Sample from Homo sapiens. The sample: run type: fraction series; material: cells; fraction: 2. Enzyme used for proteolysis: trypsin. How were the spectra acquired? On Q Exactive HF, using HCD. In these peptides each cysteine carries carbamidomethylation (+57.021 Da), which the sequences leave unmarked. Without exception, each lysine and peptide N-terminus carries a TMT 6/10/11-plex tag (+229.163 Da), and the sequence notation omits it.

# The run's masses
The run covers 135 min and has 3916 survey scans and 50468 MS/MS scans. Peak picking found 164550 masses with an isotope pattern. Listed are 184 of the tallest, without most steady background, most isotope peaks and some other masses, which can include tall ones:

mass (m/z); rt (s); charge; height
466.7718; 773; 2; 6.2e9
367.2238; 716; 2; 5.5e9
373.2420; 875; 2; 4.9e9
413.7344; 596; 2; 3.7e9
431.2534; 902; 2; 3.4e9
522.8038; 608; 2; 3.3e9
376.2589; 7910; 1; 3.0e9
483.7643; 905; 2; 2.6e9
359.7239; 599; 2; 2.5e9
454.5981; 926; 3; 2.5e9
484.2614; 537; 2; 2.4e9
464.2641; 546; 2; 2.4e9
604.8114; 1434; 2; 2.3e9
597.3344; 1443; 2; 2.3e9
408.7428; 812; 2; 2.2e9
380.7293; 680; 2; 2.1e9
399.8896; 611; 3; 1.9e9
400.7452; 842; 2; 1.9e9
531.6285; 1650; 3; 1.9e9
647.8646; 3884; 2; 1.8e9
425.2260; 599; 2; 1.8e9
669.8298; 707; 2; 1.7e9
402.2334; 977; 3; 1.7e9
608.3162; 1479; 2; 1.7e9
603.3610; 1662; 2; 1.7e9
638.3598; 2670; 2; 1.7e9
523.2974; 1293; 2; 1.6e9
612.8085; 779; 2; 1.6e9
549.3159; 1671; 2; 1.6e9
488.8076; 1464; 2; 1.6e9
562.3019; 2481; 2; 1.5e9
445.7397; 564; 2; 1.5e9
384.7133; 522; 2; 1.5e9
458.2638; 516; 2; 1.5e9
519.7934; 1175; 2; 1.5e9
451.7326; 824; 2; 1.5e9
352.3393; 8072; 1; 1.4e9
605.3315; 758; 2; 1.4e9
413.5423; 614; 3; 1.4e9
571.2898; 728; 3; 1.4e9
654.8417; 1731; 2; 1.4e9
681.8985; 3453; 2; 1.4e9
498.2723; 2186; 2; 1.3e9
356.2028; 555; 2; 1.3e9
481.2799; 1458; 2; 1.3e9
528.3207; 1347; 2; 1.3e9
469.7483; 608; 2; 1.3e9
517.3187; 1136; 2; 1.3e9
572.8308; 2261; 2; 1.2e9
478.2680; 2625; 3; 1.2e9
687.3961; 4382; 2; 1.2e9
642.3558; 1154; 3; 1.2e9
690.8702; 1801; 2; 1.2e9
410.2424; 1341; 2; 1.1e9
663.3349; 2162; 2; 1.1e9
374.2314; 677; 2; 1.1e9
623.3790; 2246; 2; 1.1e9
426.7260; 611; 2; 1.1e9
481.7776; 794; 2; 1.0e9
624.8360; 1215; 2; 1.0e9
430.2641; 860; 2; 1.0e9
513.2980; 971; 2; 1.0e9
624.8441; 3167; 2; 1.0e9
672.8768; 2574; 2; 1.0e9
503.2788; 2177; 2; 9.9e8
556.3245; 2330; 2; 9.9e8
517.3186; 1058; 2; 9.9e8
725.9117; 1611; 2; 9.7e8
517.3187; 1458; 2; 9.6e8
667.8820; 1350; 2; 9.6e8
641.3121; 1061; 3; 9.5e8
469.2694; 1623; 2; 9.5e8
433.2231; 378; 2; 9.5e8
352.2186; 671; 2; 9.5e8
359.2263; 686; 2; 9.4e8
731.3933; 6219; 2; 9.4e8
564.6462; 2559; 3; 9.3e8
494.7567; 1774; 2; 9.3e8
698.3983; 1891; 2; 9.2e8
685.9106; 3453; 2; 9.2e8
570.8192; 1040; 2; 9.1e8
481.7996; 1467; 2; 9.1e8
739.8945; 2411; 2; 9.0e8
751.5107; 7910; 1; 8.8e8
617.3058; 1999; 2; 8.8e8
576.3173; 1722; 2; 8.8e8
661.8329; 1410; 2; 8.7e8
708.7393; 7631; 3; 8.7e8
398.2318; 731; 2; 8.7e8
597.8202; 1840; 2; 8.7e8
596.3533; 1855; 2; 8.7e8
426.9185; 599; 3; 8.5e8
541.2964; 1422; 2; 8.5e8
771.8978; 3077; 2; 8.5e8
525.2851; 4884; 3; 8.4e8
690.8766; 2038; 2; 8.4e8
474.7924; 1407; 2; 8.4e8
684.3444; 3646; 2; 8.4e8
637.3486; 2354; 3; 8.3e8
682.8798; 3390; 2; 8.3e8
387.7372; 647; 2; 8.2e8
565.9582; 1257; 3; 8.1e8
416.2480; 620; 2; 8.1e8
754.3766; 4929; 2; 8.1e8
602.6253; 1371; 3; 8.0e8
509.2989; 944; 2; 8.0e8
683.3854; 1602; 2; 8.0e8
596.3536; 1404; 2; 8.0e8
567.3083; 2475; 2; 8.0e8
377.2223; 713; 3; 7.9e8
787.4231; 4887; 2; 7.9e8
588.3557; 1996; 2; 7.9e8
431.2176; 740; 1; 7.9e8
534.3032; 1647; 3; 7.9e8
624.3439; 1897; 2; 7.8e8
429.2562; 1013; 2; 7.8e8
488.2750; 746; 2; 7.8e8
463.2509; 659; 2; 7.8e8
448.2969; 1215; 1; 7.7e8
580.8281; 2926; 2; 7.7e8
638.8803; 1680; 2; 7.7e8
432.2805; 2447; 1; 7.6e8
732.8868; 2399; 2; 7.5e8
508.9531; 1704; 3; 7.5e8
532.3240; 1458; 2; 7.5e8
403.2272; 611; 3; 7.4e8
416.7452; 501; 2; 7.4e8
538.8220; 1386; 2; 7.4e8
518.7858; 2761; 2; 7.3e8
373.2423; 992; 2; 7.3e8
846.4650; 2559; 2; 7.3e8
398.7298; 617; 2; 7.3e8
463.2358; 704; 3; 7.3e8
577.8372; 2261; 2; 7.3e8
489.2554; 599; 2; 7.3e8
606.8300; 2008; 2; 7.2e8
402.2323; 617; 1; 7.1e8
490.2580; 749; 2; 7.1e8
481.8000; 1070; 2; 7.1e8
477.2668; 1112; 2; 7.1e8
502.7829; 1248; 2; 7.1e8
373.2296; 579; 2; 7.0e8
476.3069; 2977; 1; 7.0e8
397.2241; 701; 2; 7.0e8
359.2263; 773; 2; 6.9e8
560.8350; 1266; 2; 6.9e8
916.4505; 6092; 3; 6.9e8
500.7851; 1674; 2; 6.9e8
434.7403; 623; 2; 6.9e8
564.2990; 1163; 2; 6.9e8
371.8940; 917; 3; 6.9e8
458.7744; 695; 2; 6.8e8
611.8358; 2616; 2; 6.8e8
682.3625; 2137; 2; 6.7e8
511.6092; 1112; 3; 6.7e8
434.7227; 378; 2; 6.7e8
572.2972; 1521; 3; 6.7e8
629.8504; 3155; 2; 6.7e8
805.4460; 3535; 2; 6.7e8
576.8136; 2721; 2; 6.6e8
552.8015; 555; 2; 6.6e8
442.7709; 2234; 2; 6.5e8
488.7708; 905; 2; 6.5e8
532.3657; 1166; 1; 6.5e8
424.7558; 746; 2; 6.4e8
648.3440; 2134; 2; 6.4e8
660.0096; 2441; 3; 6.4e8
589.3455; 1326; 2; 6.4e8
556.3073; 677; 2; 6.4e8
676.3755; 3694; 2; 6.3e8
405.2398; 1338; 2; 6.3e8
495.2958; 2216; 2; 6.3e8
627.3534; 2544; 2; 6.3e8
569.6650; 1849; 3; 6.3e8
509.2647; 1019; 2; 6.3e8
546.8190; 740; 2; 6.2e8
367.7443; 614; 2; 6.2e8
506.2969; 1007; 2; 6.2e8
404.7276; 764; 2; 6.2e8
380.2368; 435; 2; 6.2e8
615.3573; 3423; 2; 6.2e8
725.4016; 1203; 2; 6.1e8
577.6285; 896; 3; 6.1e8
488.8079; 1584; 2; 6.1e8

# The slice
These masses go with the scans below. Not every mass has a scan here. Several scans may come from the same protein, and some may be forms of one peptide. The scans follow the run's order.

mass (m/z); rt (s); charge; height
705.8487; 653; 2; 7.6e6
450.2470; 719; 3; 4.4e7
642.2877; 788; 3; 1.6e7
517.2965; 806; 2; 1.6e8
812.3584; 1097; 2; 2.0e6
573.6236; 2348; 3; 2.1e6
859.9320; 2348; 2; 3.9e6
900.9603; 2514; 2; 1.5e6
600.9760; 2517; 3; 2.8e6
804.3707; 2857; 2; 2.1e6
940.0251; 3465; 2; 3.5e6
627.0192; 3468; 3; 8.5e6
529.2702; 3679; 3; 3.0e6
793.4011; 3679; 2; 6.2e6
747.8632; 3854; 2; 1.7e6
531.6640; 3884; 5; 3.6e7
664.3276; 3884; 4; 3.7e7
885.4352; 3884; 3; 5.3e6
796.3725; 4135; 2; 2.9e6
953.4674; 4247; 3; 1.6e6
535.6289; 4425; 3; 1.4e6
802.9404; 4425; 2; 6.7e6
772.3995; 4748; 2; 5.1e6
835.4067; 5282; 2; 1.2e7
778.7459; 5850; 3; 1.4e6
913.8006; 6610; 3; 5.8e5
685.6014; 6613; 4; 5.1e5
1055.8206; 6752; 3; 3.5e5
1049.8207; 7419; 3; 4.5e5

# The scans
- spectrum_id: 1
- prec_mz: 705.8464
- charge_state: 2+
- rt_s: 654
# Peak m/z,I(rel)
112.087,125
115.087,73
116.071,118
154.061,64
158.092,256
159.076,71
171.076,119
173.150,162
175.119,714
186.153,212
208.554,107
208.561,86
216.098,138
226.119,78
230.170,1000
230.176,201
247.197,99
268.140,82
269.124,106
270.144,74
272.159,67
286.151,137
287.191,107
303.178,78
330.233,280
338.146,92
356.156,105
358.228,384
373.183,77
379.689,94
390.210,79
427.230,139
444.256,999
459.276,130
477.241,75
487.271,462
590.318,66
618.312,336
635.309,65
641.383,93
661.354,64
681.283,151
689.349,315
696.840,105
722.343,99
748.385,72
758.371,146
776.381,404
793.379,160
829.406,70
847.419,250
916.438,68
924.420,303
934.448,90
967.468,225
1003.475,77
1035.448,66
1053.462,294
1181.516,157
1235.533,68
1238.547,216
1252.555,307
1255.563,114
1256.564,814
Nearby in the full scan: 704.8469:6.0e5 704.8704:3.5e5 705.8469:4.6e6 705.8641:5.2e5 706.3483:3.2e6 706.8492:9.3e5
Best match: QEMASASSSQR (0.99)
Protein: Heterogeneous nuclear ribonucleoprotein A1 (HNRNPA1, P09651) (or a close relative)
Assignments: 112.087 R-NH3 immonium, 158.092 y1-NH3, 159.076 internal AS, 175.119 y1, 216.098 internal SQ, 230.170 tag ion, 286.151 y2-NH3, 303.178 y2, 330.233 a1, 358.228 b1, 373.183 y3-NH3, 390.210 y3, 459.276 a2, 477.241 y4, 487.271 b2, 590.318 a3, 618.312 b3, 635.309 y6, 661.354 a4, 689.349 b4, 696.840 precursor-H2O 2+, 722.343 y7, 748.385 a5, 758.371 b5-H2O, 776.381 b5, 793.379 y8, 829.406 b6-H2O, 847.419 b6, 916.438 b7-H2O, 924.420 y9, 934.448 b7, 1003.475 b8-H2O, 1035.448 y10-H2O, 1053.462 y10

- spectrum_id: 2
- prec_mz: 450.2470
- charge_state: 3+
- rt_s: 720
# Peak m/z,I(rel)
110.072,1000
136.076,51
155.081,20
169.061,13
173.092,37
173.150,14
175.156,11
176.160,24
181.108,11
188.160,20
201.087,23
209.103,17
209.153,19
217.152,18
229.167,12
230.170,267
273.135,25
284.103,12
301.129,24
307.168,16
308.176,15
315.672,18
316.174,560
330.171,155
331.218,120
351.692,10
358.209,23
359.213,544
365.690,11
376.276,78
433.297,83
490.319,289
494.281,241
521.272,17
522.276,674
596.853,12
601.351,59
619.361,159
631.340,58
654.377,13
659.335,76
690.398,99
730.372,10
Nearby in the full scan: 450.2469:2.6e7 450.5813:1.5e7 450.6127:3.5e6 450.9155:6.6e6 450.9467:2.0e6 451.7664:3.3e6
Best match: EYHAEGGK (0.99)
Protein: Epidermal growth factor receptor (EGFR, P00533)
Assignments: 110.072 H immonium, 136.076 Y immonium, 173.092 internal AE-CO, 181.108 internal HA-CO, 201.087 internal AE, 209.103 internal HA, 217.152 y2 2+, 230.170 tag ion, 273.135 internal YH-CO, 301.129 internal YH, 330.171 b3 2+, 331.218 a1, 359.213 b1, 365.690 b4 2+, 376.276 y1, 433.297 y2, 490.319 y3, 494.281 a2, 522.276 b2, 601.351 y4-H2O, 619.361 y4, 631.340 a3, 659.335 b3, 690.398 y5, 730.372 b4

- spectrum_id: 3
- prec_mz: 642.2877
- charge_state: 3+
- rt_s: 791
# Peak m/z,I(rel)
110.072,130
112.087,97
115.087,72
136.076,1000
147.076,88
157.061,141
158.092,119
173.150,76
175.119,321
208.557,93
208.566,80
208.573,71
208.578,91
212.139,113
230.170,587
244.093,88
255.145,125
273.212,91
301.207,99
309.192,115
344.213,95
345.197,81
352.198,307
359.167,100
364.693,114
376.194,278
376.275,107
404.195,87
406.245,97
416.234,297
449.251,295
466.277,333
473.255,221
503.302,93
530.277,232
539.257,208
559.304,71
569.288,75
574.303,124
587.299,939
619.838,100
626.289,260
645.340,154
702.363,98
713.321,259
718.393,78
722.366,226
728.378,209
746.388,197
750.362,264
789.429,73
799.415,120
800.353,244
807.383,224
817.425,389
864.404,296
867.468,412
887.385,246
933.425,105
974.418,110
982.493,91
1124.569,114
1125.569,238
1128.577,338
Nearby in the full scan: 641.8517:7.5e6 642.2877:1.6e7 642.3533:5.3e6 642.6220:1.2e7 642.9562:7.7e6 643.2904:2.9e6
Best match: N(deam)QGGYGGSSSSSSYGSGR (0.70) / NQ(deam)GGYGGSSSSSSYGSGR (0.30)
Protein: Heterogeneous nuclear ribonucleoprotein A1 (HNRNPA1, P09651) (or a close relative)
Assignments under the best match: 112.087 R-NH3 immonium, 136.076 Y immonium, 158.092 y1-NH3, 175.119 y1, 230.170 tag ion, 345.197 b1, 359.167 y4-NH3, 376.194 y4, 473.255 b2, 530.277 b3, 539.257 y5, 559.304 a4, 569.288 b4-H2O, 587.299 b4, 626.289 y6, 713.321 y7, 722.366 a5, 750.362 b5, 800.353 y8, 807.383 b6, 864.404 b7, 887.385 y9, 933.425 b8-H2O, 974.418 y10

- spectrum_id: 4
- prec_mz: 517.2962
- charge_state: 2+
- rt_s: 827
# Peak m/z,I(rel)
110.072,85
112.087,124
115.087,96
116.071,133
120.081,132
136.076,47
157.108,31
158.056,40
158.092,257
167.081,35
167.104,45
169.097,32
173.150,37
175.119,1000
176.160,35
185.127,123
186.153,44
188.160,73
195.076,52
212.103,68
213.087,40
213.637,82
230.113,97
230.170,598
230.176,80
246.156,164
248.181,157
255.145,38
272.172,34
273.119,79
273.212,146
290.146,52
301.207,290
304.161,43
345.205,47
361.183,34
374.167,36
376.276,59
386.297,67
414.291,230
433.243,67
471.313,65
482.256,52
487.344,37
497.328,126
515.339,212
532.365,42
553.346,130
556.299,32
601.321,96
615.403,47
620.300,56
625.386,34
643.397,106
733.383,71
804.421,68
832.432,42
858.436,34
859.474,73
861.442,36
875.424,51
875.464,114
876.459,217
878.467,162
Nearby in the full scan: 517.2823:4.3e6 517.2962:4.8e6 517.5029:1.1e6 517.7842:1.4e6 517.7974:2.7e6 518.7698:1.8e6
Best match: ALTQTDR (0.99)
Protein: Mitochondrial calcium uniporter regulator 1 (MCUR1, Q96AQ8)
Assignments: 112.087 R-NH3 immonium, 157.108 y1-H2O, 158.092 y1-NH3, 175.119 y1, 212.103 internal TQ-H2O, 230.113 internal TQ, 230.170 tag ion, 273.119 y2-NH3, 273.212 a1, 290.146 y2, 301.207 b1, 374.167 y3-NH3, 386.297 a2, 414.291 b2, 487.344 a3, 497.328 b3-H2O, 515.339 b3, 615.403 a4, 620.300 y5, 625.386 b4-H2O, 643.397 b4, 733.383 y6, 859.474 b6

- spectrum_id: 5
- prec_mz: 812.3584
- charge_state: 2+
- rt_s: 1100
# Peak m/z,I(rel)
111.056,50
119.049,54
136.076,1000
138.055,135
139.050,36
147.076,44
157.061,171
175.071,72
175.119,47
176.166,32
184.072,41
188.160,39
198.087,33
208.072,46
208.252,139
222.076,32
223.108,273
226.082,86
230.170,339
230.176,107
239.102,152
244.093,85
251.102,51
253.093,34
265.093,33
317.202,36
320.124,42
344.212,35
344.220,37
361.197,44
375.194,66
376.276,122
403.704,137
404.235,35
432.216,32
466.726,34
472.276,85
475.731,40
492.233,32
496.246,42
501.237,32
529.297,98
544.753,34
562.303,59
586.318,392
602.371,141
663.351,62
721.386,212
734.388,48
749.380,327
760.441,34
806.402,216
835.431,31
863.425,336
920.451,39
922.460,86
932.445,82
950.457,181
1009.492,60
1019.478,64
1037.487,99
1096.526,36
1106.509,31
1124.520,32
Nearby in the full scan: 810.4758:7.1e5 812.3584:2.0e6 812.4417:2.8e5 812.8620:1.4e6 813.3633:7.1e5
Best match: NQGGYGGSSSSSSYG (0.99)
Protein: Heterogeneous nuclear ribonucleoprotein A1 (HNRNPA1, P09651) (or a close relative)
Assignments: 136.076 Y immonium, 147.076 internal SS-CO, 157.061 internal SS-H2O, 175.071 internal SS, 223.108 internal SY-CO, 230.170 tag ion, 239.102 y2, 251.102 internal SY, 344.212 b1, 472.276 b2, 529.297 b3, 586.318 b4, 721.386 a5, 749.380 b5, 806.402 b6, 835.431 a7, 863.425 b7, 922.460 a8, 932.445 b8-H2O, 950.457 b8, 1009.492 a9, 1019.478 b9-H2O, 1037.487 b9, 1096.526 a10, 1106.509 b10-H2O, 1124.520 b10

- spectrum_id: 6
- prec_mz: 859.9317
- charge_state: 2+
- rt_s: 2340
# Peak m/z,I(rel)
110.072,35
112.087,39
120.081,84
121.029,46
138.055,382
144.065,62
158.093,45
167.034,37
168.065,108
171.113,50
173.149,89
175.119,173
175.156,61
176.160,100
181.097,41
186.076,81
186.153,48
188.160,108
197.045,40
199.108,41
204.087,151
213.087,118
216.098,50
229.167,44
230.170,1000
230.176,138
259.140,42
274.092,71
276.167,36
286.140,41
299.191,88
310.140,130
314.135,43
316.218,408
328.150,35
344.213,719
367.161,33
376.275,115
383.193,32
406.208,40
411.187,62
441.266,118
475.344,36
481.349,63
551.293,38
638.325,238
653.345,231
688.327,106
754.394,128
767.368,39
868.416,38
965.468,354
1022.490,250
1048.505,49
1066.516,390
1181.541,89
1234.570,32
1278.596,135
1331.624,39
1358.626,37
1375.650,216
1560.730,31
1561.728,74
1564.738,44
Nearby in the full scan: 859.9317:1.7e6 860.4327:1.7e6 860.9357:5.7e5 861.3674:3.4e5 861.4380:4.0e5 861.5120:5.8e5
Best match: NPPDTPTESQFTR (0.99)
Protein: Arginyl-tRNA--protein transferase 1 (ATE1, O95260)
Assignments: 112.087 R-NH3 immonium, 120.081 F immonium, 158.093 y1-NH3, 171.113 internal TP-CO, 175.119 y1, 181.097 internal TP-H2O, 199.108 internal TP, 213.087 internal PD, 216.098 internal SQ, 230.170 tag ion, 259.140 y2-NH3, 276.167 y2, 310.140 internal PPD, 314.135 internal PDT, 316.218 a1, 328.150 internal PTE, 344.213 b1, 406.208 y3-NH3, 411.187 internal PPDT, 441.266 b2, 551.293 y4, 638.325 y5, 653.345 b4, 688.327 y12 2+, 754.394 b5, 767.368 y6, 868.416 y7, 965.468 y8, 1048.505 y9-H2O, 1066.516 y9, 1181.541 y10, 1278.596 y11, 1358.626 y12-NH3, 1375.650 y12

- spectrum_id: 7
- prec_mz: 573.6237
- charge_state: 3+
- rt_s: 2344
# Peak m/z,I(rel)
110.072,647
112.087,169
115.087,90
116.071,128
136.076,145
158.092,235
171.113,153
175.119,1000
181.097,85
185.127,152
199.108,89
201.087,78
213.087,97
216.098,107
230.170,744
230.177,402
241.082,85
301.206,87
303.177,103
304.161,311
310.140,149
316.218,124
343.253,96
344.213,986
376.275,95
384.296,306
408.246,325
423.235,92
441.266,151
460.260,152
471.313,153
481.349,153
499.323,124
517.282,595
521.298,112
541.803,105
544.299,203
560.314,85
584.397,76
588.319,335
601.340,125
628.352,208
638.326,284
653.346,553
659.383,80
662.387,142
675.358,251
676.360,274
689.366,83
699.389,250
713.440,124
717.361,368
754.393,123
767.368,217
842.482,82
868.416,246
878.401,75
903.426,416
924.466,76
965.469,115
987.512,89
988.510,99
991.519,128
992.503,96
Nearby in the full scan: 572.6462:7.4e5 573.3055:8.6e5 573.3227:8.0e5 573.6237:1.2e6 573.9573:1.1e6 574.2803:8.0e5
Same neutral mass as scan 6, at another charge and at about the same time. Shared peaks include that scan's b2, b4, b5, y1, y5, y6, y7 and y8.
Best match: NPPDTPTESQFTR (0.99)
Protein: Arginyl-tRNA--protein transferase 1 (ATE1, O95260)
Assignments: 112.087 R-NH3 immonium, 158.092 y1-NH3, 175.119 y1, 230.170 tag ion, 310.140 internal PPD, 316.218 a1, 344.213 b1, 423.235 y3, 441.266 b2, 638.326 y5, 653.346 b4, 754.393 b5, 767.368 y6, 868.416 y7, 965.469 y8

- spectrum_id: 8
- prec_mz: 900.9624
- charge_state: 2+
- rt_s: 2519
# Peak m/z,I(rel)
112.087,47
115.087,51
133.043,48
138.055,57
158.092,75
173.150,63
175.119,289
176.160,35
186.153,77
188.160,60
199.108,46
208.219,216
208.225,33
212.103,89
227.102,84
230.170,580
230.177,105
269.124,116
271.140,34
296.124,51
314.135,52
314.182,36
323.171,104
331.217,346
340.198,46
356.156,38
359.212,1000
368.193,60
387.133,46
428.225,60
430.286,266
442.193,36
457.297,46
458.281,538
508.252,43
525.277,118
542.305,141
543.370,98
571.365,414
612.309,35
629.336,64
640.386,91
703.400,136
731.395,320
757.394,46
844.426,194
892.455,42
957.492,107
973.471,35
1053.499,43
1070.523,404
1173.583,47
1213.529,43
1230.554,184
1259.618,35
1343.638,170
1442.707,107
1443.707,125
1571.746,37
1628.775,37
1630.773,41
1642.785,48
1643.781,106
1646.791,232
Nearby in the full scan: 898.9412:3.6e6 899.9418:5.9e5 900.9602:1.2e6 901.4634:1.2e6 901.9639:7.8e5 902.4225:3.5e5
Best match: EVLCPESQSPNGVR (0.99)
Protein: Ribosomal RNA processing protein 1 homolog B (RRP1B, Q14684)
Assignments: 112.087 R-NH3 immonium, 133.043 C(cam) immonium, 158.092 y1-NH3, 175.119 y1, 199.108 internal PE-CO, 212.103 internal PN, 227.102 internal PE, 230.170 tag ion, 269.124 internal PNG, 271.140 internal NGV, 296.124 internal PES-H2O, 314.135 internal PES, 314.182 y3-NH3, 331.217 a1, 356.156 internal SPNG, 359.212 b1, 368.193 internal PNGV, 387.133 internal CPE, 428.225 y4-NH3, 430.286 a2, 442.193 internal PESQ, 458.281 b2, 525.277 y5-NH3, 542.305 y5, 543.370 a3, 571.365 b3, 612.309 y6-NH3, 629.336 y6, 703.400 a4, 731.395 b4, 757.394 y7, 844.426 y8, 957.492 b6, 973.471 y9, 1053.499 y10-NH3, 1070.523 y10, 1213.529 y11-NH3, 1230.554 y11, 1259.618 b9, 1343.638 y12, 1442.707 y13, 1443.707 y13 M+1

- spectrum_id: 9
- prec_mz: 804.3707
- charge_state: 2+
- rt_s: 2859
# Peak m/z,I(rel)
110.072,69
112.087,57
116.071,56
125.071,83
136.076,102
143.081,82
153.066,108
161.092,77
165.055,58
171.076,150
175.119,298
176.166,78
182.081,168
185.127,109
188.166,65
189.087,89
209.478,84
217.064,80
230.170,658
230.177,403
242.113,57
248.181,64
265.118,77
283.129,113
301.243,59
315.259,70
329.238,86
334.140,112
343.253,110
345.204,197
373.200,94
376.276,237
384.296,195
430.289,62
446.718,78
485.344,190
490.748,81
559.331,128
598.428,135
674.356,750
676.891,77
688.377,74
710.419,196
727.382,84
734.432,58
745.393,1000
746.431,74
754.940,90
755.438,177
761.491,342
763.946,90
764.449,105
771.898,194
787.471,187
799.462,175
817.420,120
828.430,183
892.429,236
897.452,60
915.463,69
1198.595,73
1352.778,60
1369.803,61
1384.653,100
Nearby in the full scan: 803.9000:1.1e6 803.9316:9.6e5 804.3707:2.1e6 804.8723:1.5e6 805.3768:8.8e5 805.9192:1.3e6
Best match: ISEDAM(ox)STASSTY (0.99)
Protein: Serine/threonine-protein phosphatase 4 regulatory subunit 1 (PPP4R1, Q8TF05)
Assignments: 136.076 Y immonium, 182.081 y1, 230.170 tag ion, 265.118 y2-H2O, 283.129 y2, 315.259 a1, 343.253 b1, 430.289 b2, 559.331 b3, 674.356 b4, 727.382 b5-H2O, 745.393 b5, 828.430 b6-CH4SO, 892.429 b6, 915.463 b7-CH4SO

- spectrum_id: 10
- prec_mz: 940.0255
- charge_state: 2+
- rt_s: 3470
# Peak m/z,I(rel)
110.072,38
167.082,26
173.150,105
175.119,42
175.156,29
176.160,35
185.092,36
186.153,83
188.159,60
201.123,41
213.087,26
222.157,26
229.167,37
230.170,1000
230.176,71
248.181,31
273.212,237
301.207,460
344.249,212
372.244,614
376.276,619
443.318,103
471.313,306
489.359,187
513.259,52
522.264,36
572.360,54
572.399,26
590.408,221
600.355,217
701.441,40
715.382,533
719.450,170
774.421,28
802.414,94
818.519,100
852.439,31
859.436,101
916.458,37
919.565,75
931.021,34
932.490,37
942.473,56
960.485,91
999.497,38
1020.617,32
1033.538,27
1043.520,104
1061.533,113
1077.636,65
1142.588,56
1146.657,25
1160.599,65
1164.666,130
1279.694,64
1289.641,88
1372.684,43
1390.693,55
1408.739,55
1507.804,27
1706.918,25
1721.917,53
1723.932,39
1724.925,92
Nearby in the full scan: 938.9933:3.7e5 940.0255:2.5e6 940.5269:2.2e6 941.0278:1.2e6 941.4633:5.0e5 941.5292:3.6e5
Best match: AAVEDSGTTVETIK (0.99)
Protein: E3 ubiquitin-protein ligase BRE1A (RNF20, Q5VTR2)
Assignments: 201.123 internal TV, 230.170 tag ion, 273.212 a1, 301.207 b1, 344.249 a2, 372.244 b2, 376.276 y1, 443.318 a3, 471.313 b3, 489.359 y2, 572.360 a4, 572.399 y3-H2O, 590.408 y3, 600.355 b4, 701.441 y4-H2O, 715.382 b5, 719.450 y4, 774.421 a6, 802.414 b6, 818.519 y5, 859.436 b7, 919.565 y6, 931.021 precursor-H2O 2+, 932.490 a8, 942.473 b8-H2O, 960.485 b8, 1020.617 y7, 1033.538 a9, 1043.520 b9-H2O, 1061.533 b9, 1077.636 y8, 1142.588 b10-H2O, 1146.657 y9-H2O, 1160.599 b10, 1164.666 y9, 1279.694 y10, 1289.641 b11, 1372.684 b12-H2O, 1390.693 b12, 1408.739 y11, 1507.804 y12

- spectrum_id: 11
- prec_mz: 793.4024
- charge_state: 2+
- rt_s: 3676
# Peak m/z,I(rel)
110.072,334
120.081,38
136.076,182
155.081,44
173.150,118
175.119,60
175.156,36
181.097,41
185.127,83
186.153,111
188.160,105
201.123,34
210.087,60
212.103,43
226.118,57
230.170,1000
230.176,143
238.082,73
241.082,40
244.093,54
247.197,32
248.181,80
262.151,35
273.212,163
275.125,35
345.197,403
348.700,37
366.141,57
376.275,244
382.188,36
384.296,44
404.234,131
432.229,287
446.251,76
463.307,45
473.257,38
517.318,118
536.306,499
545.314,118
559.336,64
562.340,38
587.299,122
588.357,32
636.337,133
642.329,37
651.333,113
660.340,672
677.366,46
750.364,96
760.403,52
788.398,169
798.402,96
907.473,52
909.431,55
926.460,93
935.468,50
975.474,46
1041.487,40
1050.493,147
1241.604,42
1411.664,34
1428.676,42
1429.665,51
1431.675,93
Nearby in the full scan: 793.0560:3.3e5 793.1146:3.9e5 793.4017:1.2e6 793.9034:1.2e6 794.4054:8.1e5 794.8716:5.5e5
Best match: DSLDQFDCK (0.99)
Protein: Exportin-5 (XPO5, Q9HAV4)
Assignments: 120.081 F immonium, 201.123 internal SL, 230.170 tag ion, 244.093 internal DQ, 345.197 b1, 376.275 y1, 404.234 a2, 432.229 b2, 517.318 a3, 536.306 y2, 545.314 b3, 642.329 b4-H2O, 651.333 y3, 660.340 b4, 760.403 a5, 788.398 b5, 798.402 y4, 907.473 a6, 909.431 y5-NH3, 926.460 y5, 935.468 b6, 1041.487 y6, 1050.493 b7, 1241.604 y8

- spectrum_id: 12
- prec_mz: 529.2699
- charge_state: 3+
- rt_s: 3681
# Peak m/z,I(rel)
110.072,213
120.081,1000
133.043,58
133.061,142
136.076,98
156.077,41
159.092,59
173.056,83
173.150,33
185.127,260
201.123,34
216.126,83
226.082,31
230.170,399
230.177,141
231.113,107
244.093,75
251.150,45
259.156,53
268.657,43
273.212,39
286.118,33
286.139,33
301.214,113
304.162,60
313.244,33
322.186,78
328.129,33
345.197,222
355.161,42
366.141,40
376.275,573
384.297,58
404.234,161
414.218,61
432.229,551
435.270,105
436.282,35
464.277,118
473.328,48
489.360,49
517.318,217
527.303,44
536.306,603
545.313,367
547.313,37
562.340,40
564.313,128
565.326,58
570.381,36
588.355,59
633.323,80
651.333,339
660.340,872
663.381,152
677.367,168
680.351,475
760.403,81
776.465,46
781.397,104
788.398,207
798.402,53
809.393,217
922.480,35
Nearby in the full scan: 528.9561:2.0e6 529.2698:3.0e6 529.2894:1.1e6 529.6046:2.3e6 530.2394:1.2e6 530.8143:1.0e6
The same neutral mass as scan 11, at another charge and at about the same time. Shared peaks include that scan's b2, b3, b4, b5, y1, y2, y3 and y4.
Best match: DSLDQFDCK (0.99)
Protein: Exportin-5 (XPO5, Q9HAV4)
Assignments: 120.081 F immonium, 133.043 C(cam) immonium, 201.123 internal SL, 230.170 tag ion, 244.093 internal DQ, 268.657 y2 2+, 345.197 b1, 376.275 y1, 404.234 a2, 414.218 b2-H2O, 432.229 b2, 517.318 a3, 527.303 b3-H2O, 536.306 y2, 545.313 b3, 633.323 y3-H2O, 651.333 y3, 660.340 b4, 760.403 a5, 788.398 b5, 798.402 y4

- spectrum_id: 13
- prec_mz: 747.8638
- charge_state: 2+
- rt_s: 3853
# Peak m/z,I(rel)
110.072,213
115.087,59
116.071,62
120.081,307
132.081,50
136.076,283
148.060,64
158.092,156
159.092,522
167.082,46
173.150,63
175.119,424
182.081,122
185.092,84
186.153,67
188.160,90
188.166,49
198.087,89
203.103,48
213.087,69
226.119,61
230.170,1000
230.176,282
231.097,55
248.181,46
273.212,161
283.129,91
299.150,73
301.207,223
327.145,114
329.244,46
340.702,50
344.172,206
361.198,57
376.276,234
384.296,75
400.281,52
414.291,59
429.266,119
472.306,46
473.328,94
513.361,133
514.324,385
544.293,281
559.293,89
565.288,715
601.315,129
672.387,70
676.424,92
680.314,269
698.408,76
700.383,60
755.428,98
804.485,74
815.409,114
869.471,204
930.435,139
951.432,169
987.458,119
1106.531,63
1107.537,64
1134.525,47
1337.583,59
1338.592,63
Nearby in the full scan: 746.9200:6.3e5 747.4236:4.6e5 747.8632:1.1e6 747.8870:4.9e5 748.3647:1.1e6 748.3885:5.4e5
Best match: AQDGVDDGFWR (0.99)
Protein: F-BAR and double SH3 domains protein 1 (FCHSD1, Q86WN1)
Assignments: 120.081 F immonium, 158.092 y1-NH3, 159.092 W immonium, 175.119 y1, 230.170 tag ion, 273.212 a1, 301.207 b1, 344.172 y2-NH3, 361.198 y2, 429.266 b2, 544.293 b3, 565.288 y4, 601.315 b4, 672.387 a5, 680.314 y5, 700.383 b5, 815.409 b6, 930.435 b7, 951.432 y8, 987.458 b8, 1106.531 a9, 1107.537 a9 M+1, 1134.525 b9

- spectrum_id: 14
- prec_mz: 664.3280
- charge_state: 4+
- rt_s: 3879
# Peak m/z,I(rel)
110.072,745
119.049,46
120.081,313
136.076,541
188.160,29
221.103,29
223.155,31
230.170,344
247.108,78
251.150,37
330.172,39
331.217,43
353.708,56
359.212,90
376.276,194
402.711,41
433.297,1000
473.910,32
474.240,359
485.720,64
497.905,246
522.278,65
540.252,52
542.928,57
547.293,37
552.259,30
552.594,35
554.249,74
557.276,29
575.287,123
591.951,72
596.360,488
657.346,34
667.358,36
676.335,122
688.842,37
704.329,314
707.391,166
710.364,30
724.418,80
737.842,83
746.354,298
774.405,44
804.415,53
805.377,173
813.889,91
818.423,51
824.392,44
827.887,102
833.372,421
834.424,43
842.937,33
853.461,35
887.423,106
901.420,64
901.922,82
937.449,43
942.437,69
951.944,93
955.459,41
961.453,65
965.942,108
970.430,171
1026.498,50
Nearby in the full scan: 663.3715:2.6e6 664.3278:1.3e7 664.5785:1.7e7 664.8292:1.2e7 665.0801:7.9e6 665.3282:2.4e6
Best match: EDTEEHHLRDYFEQYGK (0.99)
Protein: Heterogeneous nuclear ribonucleoprotein A1 (HNRNPA1, P09651) (or a close relative)
Assignments: 110.072 H immonium, 120.081 F immonium, 136.076 Y immonium, 223.155 internal HL-CO, 230.170 tag ion, 251.150 internal HL, 331.217 a1, 359.212 b1, 376.276 y1, 433.297 y2, 474.240 b2, 485.720 b6 2+, 497.905 b10 3+, 522.278 internal HLRD, 547.293 a3, 552.259 b11 3+, 552.594 b11 3+ M+1, 554.249 b7 2+, 557.276 b3-H2O, 575.287 b3, 596.360 y3, 676.335 a4, 688.842 b9 2+, 704.329 b4, 707.391 y4-NH3, 724.418 y4, 737.842 b10-NH3 2+, 746.354 b10 2+, 774.405 y10 2+, 805.377 a5, 827.887 b11 2+, 833.372 b5, 834.424 y11-NH3 2+, 842.937 y11 2+, 853.461 y5, 901.420 b12 2+, 901.922 b12 2+ M+1, 942.437 a6, 965.942 b13 2+, 970.430 b6

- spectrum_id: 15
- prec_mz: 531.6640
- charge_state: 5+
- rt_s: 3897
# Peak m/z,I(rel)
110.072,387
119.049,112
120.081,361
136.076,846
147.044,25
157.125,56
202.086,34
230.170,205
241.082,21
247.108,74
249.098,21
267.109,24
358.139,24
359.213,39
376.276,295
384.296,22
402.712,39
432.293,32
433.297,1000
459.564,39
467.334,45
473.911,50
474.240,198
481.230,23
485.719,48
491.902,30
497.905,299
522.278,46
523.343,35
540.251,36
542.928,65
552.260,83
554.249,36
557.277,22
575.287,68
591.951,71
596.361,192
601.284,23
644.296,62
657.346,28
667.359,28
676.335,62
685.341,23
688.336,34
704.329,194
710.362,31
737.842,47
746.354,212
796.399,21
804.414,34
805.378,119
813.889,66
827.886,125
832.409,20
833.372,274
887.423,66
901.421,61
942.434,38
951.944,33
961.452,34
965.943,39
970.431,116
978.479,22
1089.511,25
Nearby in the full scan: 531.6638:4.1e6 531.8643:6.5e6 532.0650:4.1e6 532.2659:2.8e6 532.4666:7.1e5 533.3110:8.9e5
The same neutral mass as scan 14, in a different charge state and at about the same time. Shared peaks include that scan's b10 3+, b11 2+, b11 3+, b12 2+, b13 2+, y1, y2 and y3.
Best match: EDTEEHHLRDYFEQYGK (0.99)
Protein: Heterogeneous nuclear ribonucleoprotein A1 (HNRNPA1, P09651) (or a close relative)
Assignments: 110.072 H immonium, 120.081 F immonium, 136.076 Y immonium, 230.170 tag ion, 249.098 internal EH-H2O, 267.109 internal EH, 359.213 b1, 376.276 y1, 433.297 y2, 459.564 b9 3+, 474.240 b2, 485.719 b6 2+, 497.905 b10 3+, 522.278 internal HLRD, 552.260 b11 3+, 554.249 b7 2+, 557.277 b3-H2O, 575.287 b3, 596.361 y3, 601.284 b12 3+, 644.296 b13 3+, 676.335 a4, 704.329 b4, 737.842 b10-NH3 2+, 746.354 b10 2+, 805.378 a5, 827.886 b11 2+, 833.372 b5, 901.421 b12 2+, 942.434 a6, 965.943 b13 2+, 970.431 b6

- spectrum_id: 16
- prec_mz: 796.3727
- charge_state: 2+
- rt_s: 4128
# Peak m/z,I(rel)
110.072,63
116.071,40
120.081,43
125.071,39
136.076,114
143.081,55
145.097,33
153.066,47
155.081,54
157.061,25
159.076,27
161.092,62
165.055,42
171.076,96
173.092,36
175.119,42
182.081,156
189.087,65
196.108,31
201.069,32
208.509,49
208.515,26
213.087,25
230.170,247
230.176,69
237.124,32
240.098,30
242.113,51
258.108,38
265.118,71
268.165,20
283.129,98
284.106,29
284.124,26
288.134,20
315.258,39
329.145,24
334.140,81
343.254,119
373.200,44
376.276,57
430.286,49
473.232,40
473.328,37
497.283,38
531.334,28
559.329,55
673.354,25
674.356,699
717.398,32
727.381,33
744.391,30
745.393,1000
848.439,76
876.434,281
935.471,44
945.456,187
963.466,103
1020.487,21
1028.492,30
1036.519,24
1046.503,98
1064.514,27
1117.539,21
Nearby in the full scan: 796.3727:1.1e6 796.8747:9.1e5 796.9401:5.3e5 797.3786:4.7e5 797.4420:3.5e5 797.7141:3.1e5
Against scan 9, the neutral mass is about 16.00 Da lighter. Recurring here: scan 9's b1, b2, b3, b4, b5, y1 and y2. Shifted by that mass: that scan's b6 to 876.434.
Best match: ISEDAMSTASSTY (0.99)
Protein: Serine/threonine-protein phosphatase 4 regulatory subunit 1 (PPP4R1, Q8TF05)
Assignments: 136.076 Y immonium, 145.097 internal TA-CO, 155.081 internal TA-H2O, 159.076 internal AS, 161.092 internal ST-CO, 171.076 internal ST-H2O, 173.092 internal TA, 182.081 y1, 189.087 internal ST, 230.170 tag ion, 265.118 y2-H2O, 283.129 y2, 315.258 a1, 343.254 b1, 430.286 b2, 531.334 a3, 559.329 b3, 674.356 b4, 717.398 a5, 727.381 b5-H2O, 745.393 b5, 848.439 a6, 876.434 b6, 935.471 a7, 945.456 b7-H2O, 963.466 b7, 1036.519 a8, 1046.503 b8-H2O, 1064.514 b8, 1117.539 b9-H2O

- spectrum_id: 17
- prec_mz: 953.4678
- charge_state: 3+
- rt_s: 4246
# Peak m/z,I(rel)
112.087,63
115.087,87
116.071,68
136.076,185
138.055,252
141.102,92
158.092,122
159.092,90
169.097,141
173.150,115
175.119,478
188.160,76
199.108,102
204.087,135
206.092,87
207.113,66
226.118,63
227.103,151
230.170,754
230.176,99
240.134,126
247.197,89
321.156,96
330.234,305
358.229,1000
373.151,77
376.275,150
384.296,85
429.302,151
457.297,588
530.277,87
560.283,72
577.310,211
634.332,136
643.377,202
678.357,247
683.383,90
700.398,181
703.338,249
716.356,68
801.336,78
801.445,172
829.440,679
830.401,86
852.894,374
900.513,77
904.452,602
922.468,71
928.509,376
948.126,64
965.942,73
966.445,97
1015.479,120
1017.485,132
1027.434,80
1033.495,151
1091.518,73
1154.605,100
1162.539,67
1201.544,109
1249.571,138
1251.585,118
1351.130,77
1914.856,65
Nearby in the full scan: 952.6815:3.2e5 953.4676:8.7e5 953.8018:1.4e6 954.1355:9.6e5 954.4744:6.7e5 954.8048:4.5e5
Best match: QVWGEVPEPSDRSEEPETPAAYR (0.99)
Protein: Ubiquinol-cytochrome c reductase complex assembly factor 4 (UQCC4, Q4G0I0)
Assignments: 112.087 R-NH3 immonium, 136.076 Y immonium, 141.102 internal PA-CO, 158.092 y1-NH3, 159.092 W immonium, 169.097 internal PA, 175.119 y1, 199.108 internal TP, 227.103 internal PE, 230.170 tag ion, 240.134 internal PAA, 321.156 y2-NH3, 330.234 a1, 358.229 b1, 373.151 internal WGE, 429.302 a2, 457.297 b2, 560.283 y5-NH3, 577.310 y5, 643.377 b3, 678.357 y6, 700.398 b4, 703.338 y12 2+, 801.445 a5, 829.440 b5, 852.894 y15 2+, 900.513 a6, 904.452 y8, 928.509 b6, 965.942 y17 2+, 966.445 y17 2+ M+1, 1015.479 y18 2+, 1017.485 b16-H2O 2+, 1033.495 y9, 1154.605 b8, 1162.539 y10, 1201.544 y21 2+, 1249.571 y11

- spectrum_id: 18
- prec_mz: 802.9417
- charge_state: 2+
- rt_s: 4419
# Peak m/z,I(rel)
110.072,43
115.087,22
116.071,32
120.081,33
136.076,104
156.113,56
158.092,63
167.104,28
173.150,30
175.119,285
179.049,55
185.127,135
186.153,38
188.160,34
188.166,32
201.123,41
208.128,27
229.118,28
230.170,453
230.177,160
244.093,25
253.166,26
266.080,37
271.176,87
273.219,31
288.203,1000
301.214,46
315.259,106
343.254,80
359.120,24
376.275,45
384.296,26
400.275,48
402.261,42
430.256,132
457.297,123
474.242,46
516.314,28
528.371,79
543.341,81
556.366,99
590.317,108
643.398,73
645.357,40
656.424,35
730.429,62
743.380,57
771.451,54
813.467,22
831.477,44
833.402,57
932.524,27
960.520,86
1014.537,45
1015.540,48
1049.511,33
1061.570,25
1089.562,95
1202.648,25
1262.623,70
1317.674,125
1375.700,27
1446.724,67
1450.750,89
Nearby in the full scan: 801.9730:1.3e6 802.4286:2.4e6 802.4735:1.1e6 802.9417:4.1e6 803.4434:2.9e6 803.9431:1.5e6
Best match: LGGVSSTEELDIR (0.99)
Protein: E3 ubiquitin-protein ligase BRE1A (RNF20, Q5VTR2)
Assignments: 158.092 y1-NH3, 175.119 y1, 201.123 internal LD-CO, 229.118 internal LD, 230.170 tag ion, 271.176 y2-NH3, 288.203 y2, 315.259 a1, 343.254 b1, 400.275 b2, 457.297 b3, 516.314 y4, 528.371 a4, 556.366 b4, 643.398 b5, 645.357 y5, 730.429 b6, 813.467 b7-H2O, 831.477 b7, 932.524 a8, 960.520 b8, 1049.511 y9, 1061.570 a9, 1089.562 b9, 1202.648 b10, 1262.623 y12, 1317.674 b11

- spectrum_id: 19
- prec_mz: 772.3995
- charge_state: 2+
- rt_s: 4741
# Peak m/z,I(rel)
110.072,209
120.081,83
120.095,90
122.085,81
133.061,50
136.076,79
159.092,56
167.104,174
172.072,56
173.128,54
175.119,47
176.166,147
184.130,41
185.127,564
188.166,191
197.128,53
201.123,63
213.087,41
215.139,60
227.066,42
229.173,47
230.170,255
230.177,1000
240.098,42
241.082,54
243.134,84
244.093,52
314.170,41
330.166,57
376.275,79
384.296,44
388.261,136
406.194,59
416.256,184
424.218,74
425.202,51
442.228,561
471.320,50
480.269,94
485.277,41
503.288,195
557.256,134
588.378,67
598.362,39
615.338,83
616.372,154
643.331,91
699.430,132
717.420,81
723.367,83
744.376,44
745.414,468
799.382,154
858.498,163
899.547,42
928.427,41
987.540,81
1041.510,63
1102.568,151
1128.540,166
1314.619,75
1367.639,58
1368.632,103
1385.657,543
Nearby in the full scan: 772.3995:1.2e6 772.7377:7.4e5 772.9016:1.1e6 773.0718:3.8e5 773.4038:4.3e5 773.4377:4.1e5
Best match: no peptide assigned

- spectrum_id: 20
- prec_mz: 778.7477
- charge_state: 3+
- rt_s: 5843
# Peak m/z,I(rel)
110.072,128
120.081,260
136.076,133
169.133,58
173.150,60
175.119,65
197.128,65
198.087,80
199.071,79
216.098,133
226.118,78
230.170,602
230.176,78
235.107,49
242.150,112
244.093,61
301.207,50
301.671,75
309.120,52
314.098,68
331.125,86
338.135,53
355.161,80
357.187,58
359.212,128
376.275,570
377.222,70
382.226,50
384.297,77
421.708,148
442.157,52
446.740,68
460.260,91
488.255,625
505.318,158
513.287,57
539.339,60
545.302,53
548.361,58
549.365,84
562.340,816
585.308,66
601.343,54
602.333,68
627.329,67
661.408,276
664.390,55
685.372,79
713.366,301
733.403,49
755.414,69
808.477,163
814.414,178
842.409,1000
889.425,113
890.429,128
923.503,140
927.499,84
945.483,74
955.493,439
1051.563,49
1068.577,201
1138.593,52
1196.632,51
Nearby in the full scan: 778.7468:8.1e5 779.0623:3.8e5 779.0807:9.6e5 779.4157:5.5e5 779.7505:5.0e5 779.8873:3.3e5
Best match: EEPQELLQSQDFVGEK (0.99)
Protein: Arginyl-tRNA--protein transferase 1 (ATE1, O95260)
Assignments: 120.081 F immonium, 198.087 internal QS-H2O, 216.098 internal QS, 226.118 internal PQ, 230.170 tag ion, 242.150 internal LQ, 244.093 internal QD, 331.125 internal SQD, 355.161 internal EPQ, 359.212 b1, 376.275 y1, 460.260 a2, 488.255 b2, 505.318 y2, 562.340 y3, 585.308 b3, 661.408 y4, 685.372 a4, 713.366 b4, 808.477 y5, 814.414 a5, 842.409 b5, 923.503 y6, 927.499 a6, 955.493 b6, 1051.563 y7, 1068.577 b7, 1138.593 y8, 1196.632 b8

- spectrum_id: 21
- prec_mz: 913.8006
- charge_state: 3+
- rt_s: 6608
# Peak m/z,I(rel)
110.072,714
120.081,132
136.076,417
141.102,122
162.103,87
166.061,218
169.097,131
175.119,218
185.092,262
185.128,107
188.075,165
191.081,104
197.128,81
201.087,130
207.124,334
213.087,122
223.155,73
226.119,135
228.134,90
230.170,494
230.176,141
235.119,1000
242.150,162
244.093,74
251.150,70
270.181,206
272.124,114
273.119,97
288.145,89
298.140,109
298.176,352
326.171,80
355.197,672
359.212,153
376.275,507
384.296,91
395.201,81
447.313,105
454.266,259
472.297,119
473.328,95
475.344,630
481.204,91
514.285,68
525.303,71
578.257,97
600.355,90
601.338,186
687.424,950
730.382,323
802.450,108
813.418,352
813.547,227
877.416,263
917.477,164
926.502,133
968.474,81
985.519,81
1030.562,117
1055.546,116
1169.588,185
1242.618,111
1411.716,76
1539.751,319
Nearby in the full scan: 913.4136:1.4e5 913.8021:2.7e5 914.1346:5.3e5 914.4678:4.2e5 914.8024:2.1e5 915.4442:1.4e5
Best match: ELEEM(ox)IENLEPHIDDPDVK (0.99)
Protein: Serine/threonine-protein phosphatase 4 regulatory subunit 1 (PPP4R1, Q8TF05)
Assignments: 110.072 H immonium, 230.170 tag ion, 359.212 b1, 376.275 y1, 472.297 b2, 475.344 y2, 481.204 internal HIDD, 578.257 internal PHIDD, 601.338 b3, 687.424 y4, 730.382 b4, 802.450 y5, 813.418 b5-CH4SO, 877.416 b5, 917.477 y6, 926.502 b6-CH4SO, 1030.562 y7, 1055.546 b7-CH4SO, 1169.588 b8-CH4SO, 1411.716 b10-CH4SO

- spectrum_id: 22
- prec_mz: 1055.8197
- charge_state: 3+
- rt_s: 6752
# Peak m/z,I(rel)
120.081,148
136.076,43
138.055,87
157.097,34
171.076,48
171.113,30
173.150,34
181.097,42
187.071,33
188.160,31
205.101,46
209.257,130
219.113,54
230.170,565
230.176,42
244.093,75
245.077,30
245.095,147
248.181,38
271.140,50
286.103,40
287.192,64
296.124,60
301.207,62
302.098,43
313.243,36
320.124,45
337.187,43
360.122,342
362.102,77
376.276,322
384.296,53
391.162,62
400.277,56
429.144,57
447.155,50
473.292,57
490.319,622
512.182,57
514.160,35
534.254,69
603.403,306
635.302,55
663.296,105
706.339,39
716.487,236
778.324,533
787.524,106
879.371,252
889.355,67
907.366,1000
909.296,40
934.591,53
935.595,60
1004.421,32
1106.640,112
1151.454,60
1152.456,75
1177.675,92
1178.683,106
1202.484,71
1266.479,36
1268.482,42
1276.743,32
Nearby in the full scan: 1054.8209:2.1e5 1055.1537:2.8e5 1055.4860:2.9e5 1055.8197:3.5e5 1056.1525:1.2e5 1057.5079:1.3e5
Best match: GSCEDEPM(ox)DSTMDDAVAGDFALINK at M+3 (0.98)
Protein: Arginyl-tRNA--protein transferase 1 (ATE1, O95260)
Assignments: 120.081 F immonium, 171.113 internal AV, 187.071 internal DA, 219.113 internal FA, 230.170 tag ion, 244.093 internal AGD, 245.077 internal ED, 245.095 internal PM(ox), 287.192 b1, 302.098 internal DDA, 320.124 internal GDF, 360.122 internal PM(ox)D, 362.102 internal MDD, 376.276 y1, 391.162 internal AGDF, 447.155 internal PM(ox)DS, 473.292 y2-NH3, 490.319 y2, 534.254 b3, 603.403 y3, 635.302 a4, 663.296 b4, 716.487 y4, 778.324 b5, 787.524 y5, 879.371 a6, 889.355 b6-H2O, 907.366 b6, 934.591 y6, 935.595 y6 M+1, 1004.421 b7, 1106.640 y8, 1151.454 b8, 1152.456 b8 M+1, 1177.675 y9, 1178.683 y9 M+1, 1202.484 b9-CH4SO, 1266.479 b9, 1276.743 y10

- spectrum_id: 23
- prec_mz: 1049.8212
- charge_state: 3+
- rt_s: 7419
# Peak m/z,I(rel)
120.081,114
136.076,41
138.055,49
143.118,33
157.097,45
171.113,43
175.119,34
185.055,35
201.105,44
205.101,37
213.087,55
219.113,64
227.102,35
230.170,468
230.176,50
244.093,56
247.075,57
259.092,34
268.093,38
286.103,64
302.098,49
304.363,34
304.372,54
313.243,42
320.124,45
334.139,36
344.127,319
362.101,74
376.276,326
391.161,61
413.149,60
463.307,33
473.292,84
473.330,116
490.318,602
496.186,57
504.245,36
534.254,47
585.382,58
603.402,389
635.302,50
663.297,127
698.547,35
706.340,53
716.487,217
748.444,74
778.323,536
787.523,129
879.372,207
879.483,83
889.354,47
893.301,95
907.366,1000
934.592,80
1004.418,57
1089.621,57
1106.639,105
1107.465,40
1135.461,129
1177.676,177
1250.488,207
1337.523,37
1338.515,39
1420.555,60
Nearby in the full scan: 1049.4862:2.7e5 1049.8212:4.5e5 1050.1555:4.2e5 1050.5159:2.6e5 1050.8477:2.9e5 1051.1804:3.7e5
Best match: GSCEDEPMDSTMDDAVAGDFALINK at M+1 (0.99)
Protein: Arginyl-tRNA--protein transferase 1 (ATE1, O95260)
Assignments: 120.081 F immonium, 143.118 internal AV-CO, 171.113 internal AV, 219.113 internal FA, 227.102 internal EP, 230.170 tag ion, 244.093 internal AGD, 247.075 internal MD, 302.098 internal DDA, 320.124 internal GDF, 334.139 internal DFA, 344.127 internal PMD, 362.101 internal MDD, 376.276 y1, 391.161 internal AGDF, 473.292 y2-NH3, 490.318 y2, 534.254 b3, 603.402 y3, 635.302 a4, 663.297 b4, 716.487 y4, 778.323 b5, 787.523 y5, 879.372 a6, 889.354 b6-H2O, 907.366 b6, 934.592 y6, 1004.418 b7, 1089.621 y8-NH3, 1106.639 y8, 1107.465 a8, 1135.461 b8, 1177.676 y9, 1250.488 b9, 1337.523 b10, 1338.515 b10 M+1, 1420.555 b11-H2O

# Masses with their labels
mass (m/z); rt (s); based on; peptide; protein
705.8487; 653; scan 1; QEMASASSSQR; HNRNPA1 (or a close relative)
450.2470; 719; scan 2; EYHAEGGK; EGFR
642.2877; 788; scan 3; N(deam)QGGYGGSSSSSSYGSGR (site uncertain); HNRNPA1 (or a close relative)
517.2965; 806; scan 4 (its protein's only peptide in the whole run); ALTQTDR; MCUR1 (rests on one peptide)
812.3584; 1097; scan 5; NQGGYGGSSSSSSYG; HNRNPA1 (or a close relative)
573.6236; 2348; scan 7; NPPDTPTESQFTR; ATE1
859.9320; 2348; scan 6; NPPDTPTESQFTR; ATE1
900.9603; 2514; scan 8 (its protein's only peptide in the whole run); EVLCPESQSPNGVR; RRP1B (rests on one peptide)
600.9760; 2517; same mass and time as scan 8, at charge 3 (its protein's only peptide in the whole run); EVLCPESQSPNGVR; RRP1B (rests on one peptide)
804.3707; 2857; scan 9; ISEDAM(ox)STASSTY; PPP4R1
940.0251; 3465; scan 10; AAVEDSGTTVETIK; RNF20
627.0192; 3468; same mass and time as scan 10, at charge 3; AAVEDSGTTVETIK; RNF20
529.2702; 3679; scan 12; DSLDQFDCK; XPO5
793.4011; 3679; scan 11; DSLDQFDCK; XPO5
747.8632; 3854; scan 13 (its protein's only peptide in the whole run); AQDGVDDGFWR; FCHSD1 (rests on one peptide)
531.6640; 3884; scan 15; EDTEEHHLRDYFEQYGK; HNRNPA1 (or a close relative)
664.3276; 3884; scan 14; EDTEEHHLRDYFEQYGK; HNRNPA1 (or a close relative)
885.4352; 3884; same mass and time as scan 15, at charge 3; EDTEEHHLRDYFEQYGK; HNRNPA1 (or a close relative)
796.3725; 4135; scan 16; ISEDAMSTASSTY; PPP4R1
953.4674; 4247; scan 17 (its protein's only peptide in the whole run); QVWGEVPEPSDRSEEPETPAAYR; UQCC4 (rests on one peptide)
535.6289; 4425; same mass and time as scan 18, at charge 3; LGGVSSTEELDIR; RNF20
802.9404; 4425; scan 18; LGGVSSTEELDIR; RNF20
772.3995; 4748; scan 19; no label; -
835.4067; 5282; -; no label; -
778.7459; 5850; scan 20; EEPQELLQSQDFVGEK; ATE1
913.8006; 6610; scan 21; ELEEM(ox)IENLEPHIDDPDVK; PPP4R1
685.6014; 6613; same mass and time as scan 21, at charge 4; ELEEM(ox)IENLEPHIDDPDVK; PPP4R1
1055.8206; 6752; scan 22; GSCEDEPM(ox)DSTMDDAVAGDFALINK at M+3; ATE1
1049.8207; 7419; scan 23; GSCEDEPMDSTMDDAVAGDFALINK at M+1; ATE1

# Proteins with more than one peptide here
- Scans 1, 3, 5, 14 and 15: 4 peptides of Heterogeneous nuclear ribonucleoprotein A1 (HNRNPA1, P09651). These scans cover residues 114-130, 184-194 and 353-370 of its 372 residues. Each could also come from a close relative.
- Scans 6, 7, 20, 22 and 23: 3 peptides of Arginyl-tRNA--protein transferase 1 (ATE1, O95260). These scans cover residues 109-133, 161-176 and 305-317 of its 518 residues.
- Scans 9, 16 and 21: 2 peptides of Serine/threonine-protein phosphatase 4 regulatory subunit 1 (PPP4R1, Q8TF05). These scans cover residues 506-524 and 938-950 of its 950 residues.
- Scans 10 and 18: 2 peptides of E3 ubiquitin-protein ligase BRE1A (RNF20, Q5VTR2). These scans cover residues 23-49 of its 975 residues.